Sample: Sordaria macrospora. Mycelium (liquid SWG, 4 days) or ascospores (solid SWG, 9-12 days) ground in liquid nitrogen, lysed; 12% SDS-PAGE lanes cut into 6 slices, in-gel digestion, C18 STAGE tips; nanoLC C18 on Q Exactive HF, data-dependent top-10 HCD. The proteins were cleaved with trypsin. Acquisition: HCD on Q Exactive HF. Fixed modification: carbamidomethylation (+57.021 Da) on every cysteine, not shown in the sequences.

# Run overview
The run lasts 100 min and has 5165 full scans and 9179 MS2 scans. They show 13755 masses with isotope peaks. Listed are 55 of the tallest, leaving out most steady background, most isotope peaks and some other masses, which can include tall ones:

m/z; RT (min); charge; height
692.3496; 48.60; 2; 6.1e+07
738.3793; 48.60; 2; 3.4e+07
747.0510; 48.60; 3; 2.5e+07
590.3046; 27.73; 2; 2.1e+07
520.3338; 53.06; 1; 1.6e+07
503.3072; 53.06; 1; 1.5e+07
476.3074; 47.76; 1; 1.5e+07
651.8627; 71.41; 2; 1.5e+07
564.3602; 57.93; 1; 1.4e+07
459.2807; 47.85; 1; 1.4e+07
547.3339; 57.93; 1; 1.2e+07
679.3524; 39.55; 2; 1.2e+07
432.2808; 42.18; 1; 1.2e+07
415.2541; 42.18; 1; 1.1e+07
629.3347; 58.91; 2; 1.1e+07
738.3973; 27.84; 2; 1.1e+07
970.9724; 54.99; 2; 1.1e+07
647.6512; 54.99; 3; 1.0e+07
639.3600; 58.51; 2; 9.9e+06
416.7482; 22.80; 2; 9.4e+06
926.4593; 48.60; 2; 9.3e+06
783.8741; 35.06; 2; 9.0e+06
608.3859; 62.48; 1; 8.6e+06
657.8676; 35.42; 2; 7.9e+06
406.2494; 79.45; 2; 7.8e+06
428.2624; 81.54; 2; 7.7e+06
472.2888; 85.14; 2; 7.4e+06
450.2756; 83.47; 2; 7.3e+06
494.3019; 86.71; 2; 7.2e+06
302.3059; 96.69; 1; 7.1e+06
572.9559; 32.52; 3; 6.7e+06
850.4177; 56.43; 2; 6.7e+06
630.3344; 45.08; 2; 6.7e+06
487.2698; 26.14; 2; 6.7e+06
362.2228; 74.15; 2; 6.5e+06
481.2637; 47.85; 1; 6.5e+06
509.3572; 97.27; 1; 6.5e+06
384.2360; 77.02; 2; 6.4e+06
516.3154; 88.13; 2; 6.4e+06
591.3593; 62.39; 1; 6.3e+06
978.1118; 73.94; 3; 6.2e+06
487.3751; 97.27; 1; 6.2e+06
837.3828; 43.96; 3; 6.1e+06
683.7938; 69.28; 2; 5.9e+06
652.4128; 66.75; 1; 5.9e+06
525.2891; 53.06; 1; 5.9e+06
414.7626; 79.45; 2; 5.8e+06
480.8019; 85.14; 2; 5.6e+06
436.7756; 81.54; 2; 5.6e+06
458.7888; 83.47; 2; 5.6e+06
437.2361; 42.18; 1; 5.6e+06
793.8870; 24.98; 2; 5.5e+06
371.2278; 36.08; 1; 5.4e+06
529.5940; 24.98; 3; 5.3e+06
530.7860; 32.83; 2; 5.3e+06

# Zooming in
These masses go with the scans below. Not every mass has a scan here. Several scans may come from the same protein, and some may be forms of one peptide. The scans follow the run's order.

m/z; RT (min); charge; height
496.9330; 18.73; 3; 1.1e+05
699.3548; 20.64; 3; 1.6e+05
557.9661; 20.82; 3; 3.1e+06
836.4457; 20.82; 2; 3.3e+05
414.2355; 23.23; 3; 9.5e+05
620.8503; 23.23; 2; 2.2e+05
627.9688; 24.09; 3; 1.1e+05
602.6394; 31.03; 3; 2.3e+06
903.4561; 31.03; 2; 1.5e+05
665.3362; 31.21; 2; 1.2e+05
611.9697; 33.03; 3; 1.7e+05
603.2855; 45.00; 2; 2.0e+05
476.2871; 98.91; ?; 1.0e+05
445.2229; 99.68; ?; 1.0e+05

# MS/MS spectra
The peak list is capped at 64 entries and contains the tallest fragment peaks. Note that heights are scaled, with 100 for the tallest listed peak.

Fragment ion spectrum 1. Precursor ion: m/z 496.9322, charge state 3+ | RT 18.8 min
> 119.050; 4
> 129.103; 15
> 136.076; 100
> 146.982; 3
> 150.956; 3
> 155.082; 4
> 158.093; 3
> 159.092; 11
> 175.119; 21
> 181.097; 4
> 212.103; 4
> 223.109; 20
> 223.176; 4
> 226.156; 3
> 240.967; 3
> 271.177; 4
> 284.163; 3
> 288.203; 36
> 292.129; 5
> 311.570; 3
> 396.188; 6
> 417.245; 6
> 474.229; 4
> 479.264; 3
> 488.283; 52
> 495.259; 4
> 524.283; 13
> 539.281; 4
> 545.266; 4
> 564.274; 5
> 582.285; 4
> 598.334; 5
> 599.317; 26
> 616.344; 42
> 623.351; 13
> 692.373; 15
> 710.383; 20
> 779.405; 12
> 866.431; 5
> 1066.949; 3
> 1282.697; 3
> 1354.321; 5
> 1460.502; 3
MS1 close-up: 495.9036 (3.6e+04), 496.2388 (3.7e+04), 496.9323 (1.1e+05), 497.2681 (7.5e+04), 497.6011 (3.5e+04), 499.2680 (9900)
Potential peptides: {"KPPGGSVSYQAEIR": "secure, 99%"}
Source protein: DNA-directed RNA polymerase subunit beta (SMACR_08679, A0A8S8ZMF5)
Fragment assignments: 175.119 = y1, 288.203 = y2, 417.245 = y3, 488.283 = y4, 616.344 = y5, 779.405 = y6, 866.431 = y7, 226.156 = b2, 524.283 = b6, 623.351 = b7, 710.383 = b8, 158.093 = y1-NH3, 271.177 = y2-NH3, 598.334 = y5-H2O, 599.317 = y5-NH3, 692.373 = b8-H2O, 155.082 = internal PG, 212.103 = internal PGG, 292.129 = internal YQ, 396.188 = internal PPGGS, 495.259 = internal PPGGSV, 136.076 = immonium Y

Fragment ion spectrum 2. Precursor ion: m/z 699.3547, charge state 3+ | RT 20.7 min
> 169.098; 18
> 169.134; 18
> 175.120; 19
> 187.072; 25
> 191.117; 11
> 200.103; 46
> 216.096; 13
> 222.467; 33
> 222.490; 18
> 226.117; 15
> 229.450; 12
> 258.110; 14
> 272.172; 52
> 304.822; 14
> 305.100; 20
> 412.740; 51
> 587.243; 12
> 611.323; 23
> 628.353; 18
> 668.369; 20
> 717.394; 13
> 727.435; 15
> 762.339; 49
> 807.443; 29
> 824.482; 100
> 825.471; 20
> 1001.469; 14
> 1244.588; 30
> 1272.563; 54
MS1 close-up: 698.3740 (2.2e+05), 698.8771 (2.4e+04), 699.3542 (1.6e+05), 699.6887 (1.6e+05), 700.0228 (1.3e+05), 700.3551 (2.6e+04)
Potential peptides: {"AAGETAAPAPAAAAEPVAERPR with a sodium ion in place of a proton (+21.982 Da) (unlocalised)": "uncertain, 40%", "something unlisted": "uncertain, 60%"}
Source protein: Eukaryotic translation initiation factor 3 subunit A (TIF32, A0A8S8ZVP5), if the peptide is right
Fragment assignments: 175.120 = y1, 272.172 = y2, 628.353 = y5, 824.482 = y7, 412.740 = y7^2+, 200.103 = b3, 762.339 = b9, 1001.469 = b12, 611.323 = y5-NH3, 807.443 = y7-NH3, 169.098 = internal AP

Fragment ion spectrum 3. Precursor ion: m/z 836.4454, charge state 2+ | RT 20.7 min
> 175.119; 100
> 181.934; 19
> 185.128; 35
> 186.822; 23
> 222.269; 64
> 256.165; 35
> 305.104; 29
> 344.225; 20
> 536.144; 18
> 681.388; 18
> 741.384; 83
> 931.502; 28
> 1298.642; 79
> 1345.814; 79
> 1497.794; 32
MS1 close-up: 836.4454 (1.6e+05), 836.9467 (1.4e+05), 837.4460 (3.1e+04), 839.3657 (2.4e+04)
Potential peptides: {"LAATPSAYRPPAATER": "probable, 90%"}
Source protein: Eukaryotic translation initiation factor 3 subunit A (TIF32, A0A8S8ZVP5)
Fragment assignments: 175.119 = y1, 741.384 = y7, 185.128 = b2, 256.165 = b3, 931.502 = b9, 1497.794 = b15, 1298.642 = y12-NH3

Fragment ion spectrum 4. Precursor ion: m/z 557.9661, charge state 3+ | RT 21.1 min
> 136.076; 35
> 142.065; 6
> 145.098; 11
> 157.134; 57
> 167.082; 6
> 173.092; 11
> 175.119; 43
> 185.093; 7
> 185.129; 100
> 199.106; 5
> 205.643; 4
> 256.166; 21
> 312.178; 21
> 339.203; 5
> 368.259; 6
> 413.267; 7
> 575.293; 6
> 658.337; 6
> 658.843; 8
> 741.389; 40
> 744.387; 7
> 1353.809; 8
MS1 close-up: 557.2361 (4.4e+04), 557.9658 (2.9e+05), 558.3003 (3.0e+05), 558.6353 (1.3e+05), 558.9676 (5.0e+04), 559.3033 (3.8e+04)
Same neutral mass as scan 3, in a different charge state and at about the same time. Recurring here: scan 3's b2, b3, y1 and y7.
Potential peptides: {"LAATPSAYRPPAATER": "probable, 90%"}
Source protein: Eukaryotic translation initiation factor 3 subunit A (TIF32, A0A8S8ZVP5)
Fragment assignments: 175.119 = y1, 741.389 = y7, 658.337 = y12^2+, 744.387 = y14^2+, 185.129 = b2, 256.166 = b3, 339.203 = b4-H2O, 157.134 = a2, 145.098 = internal AT-CO, 167.082 = internal PS-H2O, 173.092 = internal AT, 185.093 = internal PS, 199.106 = internal TP, 575.293 = internal PSAYR, 136.076 = immonium Y, 658.843 = y12^2+ 13C

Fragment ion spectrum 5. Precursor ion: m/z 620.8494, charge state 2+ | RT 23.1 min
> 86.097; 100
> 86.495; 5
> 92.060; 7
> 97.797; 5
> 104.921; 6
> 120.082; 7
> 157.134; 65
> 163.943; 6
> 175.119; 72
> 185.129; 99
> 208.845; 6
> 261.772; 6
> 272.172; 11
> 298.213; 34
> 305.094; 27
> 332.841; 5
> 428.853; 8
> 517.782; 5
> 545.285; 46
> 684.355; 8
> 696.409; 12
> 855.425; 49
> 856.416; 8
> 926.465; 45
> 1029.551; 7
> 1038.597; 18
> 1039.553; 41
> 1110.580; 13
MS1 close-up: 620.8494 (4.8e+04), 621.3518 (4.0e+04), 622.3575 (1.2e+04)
Potential peptides: {"IALAGNRPSWR": "probable, 90%"}
Source protein: Eukaryotic translation initiation factor 3 subunit A (TIF32, A0A8S8ZVP5)
Fragment assignments: 175.119 = y1, 545.285 = y4, 185.129 = b2, 298.213 = b3, 684.355 = y5-NH3, 855.425 = y7-NH3, 926.465 = y8-NH3, 1039.553 = y9-NH3, 1110.580 = y10-NH3, 157.134 = a2, 86.097 = immonium L/I

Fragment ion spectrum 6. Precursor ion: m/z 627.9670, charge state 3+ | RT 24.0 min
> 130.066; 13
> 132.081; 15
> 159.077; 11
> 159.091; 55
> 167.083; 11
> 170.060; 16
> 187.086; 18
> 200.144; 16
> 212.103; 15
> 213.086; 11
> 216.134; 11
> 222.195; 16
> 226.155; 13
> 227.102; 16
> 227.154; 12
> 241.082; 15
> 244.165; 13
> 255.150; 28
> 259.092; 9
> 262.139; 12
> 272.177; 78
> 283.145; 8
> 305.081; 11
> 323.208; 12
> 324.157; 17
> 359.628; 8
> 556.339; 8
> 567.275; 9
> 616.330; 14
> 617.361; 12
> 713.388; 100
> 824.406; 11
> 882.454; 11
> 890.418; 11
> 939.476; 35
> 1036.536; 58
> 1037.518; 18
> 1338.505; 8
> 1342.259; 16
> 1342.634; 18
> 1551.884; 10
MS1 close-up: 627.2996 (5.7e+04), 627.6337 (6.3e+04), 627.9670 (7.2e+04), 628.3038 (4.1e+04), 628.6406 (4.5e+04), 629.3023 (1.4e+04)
Potential peptides: {"WIEEESAPPEPPKEDK with an M+1 precursor": "probable, 90%"}
Source protein: DNA-directed RNA polymerase subunit beta (SMACR_08679, A0A8S8ZMF5)
Fragment assignments: 262.139 = y2, 616.330 = y5, 713.388 = y6, 939.476 = y8, 1036.536 = y9, 187.086 = y3-H2O^2+, 824.406 = y7-H2O, 272.177 = a2, 159.077 = internal SA, 226.155 = internal PK, 227.102 = internal PE, 241.082 = internal EE-H2O, 259.092 = internal EE, 323.208 = internal PPK, 324.157 = internal PPE, 567.275 = internal PPKED, 159.091 = immonium W

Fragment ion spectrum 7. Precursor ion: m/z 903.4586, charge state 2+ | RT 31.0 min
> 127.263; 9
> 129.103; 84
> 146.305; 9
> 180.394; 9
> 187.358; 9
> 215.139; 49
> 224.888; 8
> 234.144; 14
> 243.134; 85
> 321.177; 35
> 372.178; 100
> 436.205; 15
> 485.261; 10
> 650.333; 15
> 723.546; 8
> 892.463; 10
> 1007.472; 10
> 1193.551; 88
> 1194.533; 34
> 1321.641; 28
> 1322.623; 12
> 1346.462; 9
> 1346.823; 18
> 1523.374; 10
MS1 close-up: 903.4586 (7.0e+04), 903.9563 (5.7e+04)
Potential peptides: {"LEELKGEDIETLDSSK": "secure, 99%"}
Source protein: Eukaryotic translation initiation factor 3 subunit A (TIF32, A0A8S8ZVP5)
Fragment assignments: 234.144 = y2, 321.177 = y3, 436.205 = y4, 650.333 = y6, 892.463 = y8, 1007.472 = y9, 1193.551 = y11, 1321.641 = y12, 243.134 = b2, 372.178 = b3, 485.261 = b4, 129.103 = y1-H2O, 215.139 = a2

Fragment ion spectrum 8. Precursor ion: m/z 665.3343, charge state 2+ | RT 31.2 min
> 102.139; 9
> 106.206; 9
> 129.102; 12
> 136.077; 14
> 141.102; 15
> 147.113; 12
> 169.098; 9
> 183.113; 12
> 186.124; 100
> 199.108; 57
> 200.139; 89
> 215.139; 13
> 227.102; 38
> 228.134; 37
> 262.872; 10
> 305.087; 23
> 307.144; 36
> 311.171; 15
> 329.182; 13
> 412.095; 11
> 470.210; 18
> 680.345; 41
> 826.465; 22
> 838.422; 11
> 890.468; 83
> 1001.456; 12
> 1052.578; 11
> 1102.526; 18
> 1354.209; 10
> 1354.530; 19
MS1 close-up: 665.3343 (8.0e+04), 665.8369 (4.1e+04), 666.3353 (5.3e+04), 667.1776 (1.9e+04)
Potential peptides: {"NLTYSAPIYCK": "secure, 99%"}
Source protein: DNA-directed RNA polymerase subunit beta (SMACR_08679, A0A8S8ZMF5)
Fragment assignments: 147.113 = y1, 307.144 = y2, 470.210 = y3, 680.345 = y5, 838.422 = y7, 1102.526 = y9, 228.134 = b2, 329.182 = b3, 129.102 = y1-H2O, 311.171 = b3-H2O, 200.139 = a2, 141.102 = internal AP-CO, 169.098 = internal AP, 215.139 = internal LT, 136.077 = immonium Y

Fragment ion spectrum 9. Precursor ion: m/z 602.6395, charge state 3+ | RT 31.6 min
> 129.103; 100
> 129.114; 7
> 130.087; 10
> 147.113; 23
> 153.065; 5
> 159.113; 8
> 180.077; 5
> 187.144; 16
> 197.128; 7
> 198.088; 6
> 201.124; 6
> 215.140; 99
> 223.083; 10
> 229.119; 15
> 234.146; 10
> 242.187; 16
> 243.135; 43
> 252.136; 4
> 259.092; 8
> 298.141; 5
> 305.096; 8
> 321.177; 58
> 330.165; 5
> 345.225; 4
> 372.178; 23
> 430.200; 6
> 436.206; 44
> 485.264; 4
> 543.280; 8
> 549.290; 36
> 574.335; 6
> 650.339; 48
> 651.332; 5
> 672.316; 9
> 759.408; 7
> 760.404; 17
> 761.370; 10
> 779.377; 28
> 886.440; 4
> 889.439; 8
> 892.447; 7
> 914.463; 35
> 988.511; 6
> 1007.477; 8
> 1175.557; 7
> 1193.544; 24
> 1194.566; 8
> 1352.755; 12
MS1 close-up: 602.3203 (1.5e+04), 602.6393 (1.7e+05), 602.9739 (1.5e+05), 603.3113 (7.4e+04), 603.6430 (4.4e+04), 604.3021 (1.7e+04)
The same neutral mass as scan 7, at another charge. The peaks in common include that scan's b3, b4, y2, y3, y4, y6, y9 and y11.
Potential peptides: {"LEELKGEDIETLDSSK": "secure, 99%"}
Source protein: Eukaryotic translation initiation factor 3 subunit A (TIF32, A0A8S8ZVP5)
Fragment assignments: 147.113 = y1, 234.146 = y2, 321.177 = y3, 436.206 = y4, 549.290 = y5, 650.339 = y6, 779.377 = y7, 1007.477 = y9, 1193.544 = y11, 243.135 = b2, 372.178 = b3, 485.264 = b4, 914.463 = b8, 129.103 = y1-H2O, 130.087 = y1-NH3, 761.370 = y7-H2O, 1175.557 = y11-H2O, 215.140 = a2, 201.124 = internal DI-CO, 229.119 = internal DI, 242.187 = internal LK, 259.092 = internal EE, 330.165 = internal TLD

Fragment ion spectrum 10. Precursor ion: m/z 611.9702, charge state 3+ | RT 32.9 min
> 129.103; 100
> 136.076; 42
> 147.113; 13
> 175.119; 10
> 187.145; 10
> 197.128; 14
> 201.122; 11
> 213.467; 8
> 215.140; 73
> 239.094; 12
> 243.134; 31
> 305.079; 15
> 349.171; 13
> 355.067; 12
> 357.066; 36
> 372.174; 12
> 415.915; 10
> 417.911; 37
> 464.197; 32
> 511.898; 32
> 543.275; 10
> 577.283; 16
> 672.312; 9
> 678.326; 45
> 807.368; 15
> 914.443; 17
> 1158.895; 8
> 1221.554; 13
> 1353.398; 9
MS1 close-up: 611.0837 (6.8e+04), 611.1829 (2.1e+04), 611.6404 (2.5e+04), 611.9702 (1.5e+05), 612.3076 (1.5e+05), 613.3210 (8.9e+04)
Potential peptides: {"LEELKGEDIETLDS[+27.9949]SK": "uncertain, 45%", "LEELKGEDIETLDSS[+27.9949]K": "uncertain, 45%"}
The site of the modification is ambiguous.
Source protein: Eukaryotic translation initiation factor 3 subunit A (TIF32, A0A8S8ZVP5)
Fragment assignments (top candidate): 147.113 = y1, 349.171 = y3, 464.197 = y4, 577.283 = y5, 678.326 = y6, 807.368 = y7, 1221.554 = y11, 243.134 = b2, 372.174 = b3, 914.443 = b8, 129.103 = y1-H2O, 215.140 = a2

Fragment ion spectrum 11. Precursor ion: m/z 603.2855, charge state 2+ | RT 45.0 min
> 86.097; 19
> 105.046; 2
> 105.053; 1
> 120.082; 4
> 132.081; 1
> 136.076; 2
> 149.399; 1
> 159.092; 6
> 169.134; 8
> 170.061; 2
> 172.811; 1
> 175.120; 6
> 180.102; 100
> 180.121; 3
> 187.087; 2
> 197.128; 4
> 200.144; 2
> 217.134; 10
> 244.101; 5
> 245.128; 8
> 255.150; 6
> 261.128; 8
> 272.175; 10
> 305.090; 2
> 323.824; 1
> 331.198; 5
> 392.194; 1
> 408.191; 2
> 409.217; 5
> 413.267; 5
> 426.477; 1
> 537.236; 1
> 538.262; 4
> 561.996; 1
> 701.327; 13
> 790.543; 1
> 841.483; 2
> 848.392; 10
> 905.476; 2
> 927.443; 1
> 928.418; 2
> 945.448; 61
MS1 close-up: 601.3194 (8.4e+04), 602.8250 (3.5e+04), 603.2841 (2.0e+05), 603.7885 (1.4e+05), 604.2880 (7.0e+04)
Potential peptides: {"LM[+15.9949]PFYESFR": "secure, 99%"}
Source protein: Eukaryotic translation initiation factor 3 subunit A (TIF32, A0A8S8ZVP5)
Fragment assignments: 175.120 = y1, 409.217 = y3, 538.262 = y4, 701.327 = y5, 848.392 = y6, 945.448 = y7, 261.128 = b2, 392.194 = y3-NH3, 927.443 = y7-H2O, 928.418 = y7-NH3, 197.128 = b2-CH4SO, 217.134 = internal PF-CO, 245.128 = internal PF, 408.191 = internal PFY, 537.236 = internal PFYE, 86.097 = immonium L/I, 120.082 = immonium F, 136.076 = immonium Y

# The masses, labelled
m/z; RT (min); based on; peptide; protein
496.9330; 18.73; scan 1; KPPGGSVSYQAEIR; DNA-directed RNA polymerase subunit beta (A0A8S8ZMF5)
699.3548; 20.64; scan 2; AAGETAAPAPAAAAEPVAERPR with a sodium ion in place of a proton (+21.982 Da); the site is not settled (only a guess); TIF32, if the peptide is right
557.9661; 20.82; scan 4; LAATPSAYRPPAATER; TIF32
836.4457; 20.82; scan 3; LAATPSAYRPPAATER; TIF32
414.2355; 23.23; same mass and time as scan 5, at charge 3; IALAGNRPSWR; TIF32
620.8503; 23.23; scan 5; IALAGNRPSWR; TIF32
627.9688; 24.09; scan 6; WIEEESAPPEPPKEDK with an M+1 precursor; DNA-directed RNA polymerase subunit beta (A0A8S8ZMF5)
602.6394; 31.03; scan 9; LEELKGEDIETLDSSK; TIF32
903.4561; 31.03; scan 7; LEELKGEDIETLDSSK; TIF32
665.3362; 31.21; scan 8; NLTYSAPIYCK; DNA-directed RNA polymerase subunit beta (A0A8S8ZMF5)
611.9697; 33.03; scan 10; LEELKGEDIETLDS[+27.9949]SK (site uncertain); TIF32
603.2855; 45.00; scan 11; LM[+15.9949]PFYESFR; TIF32
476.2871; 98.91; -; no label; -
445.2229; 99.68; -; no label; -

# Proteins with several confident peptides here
- Scans 1, 6 and 8: 3 peptides of DNA-directed RNA polymerase subunit beta (SMACR_08679, A0A8S8ZMF5). These scans cover residues 140-150, 188-203 and 276-289 of its 1274 residues.
- Scans 3, 4, 5, 7, 9, 10 and 11: 4 peptides of Eukaryotic translation initiation factor 3 subunit A (TIF32, A0A8S8ZVP5). These scans cover residues 697-712, 773-781, 896-911 and 920-930 of its 1056 residues. Scan 2 may belong here too.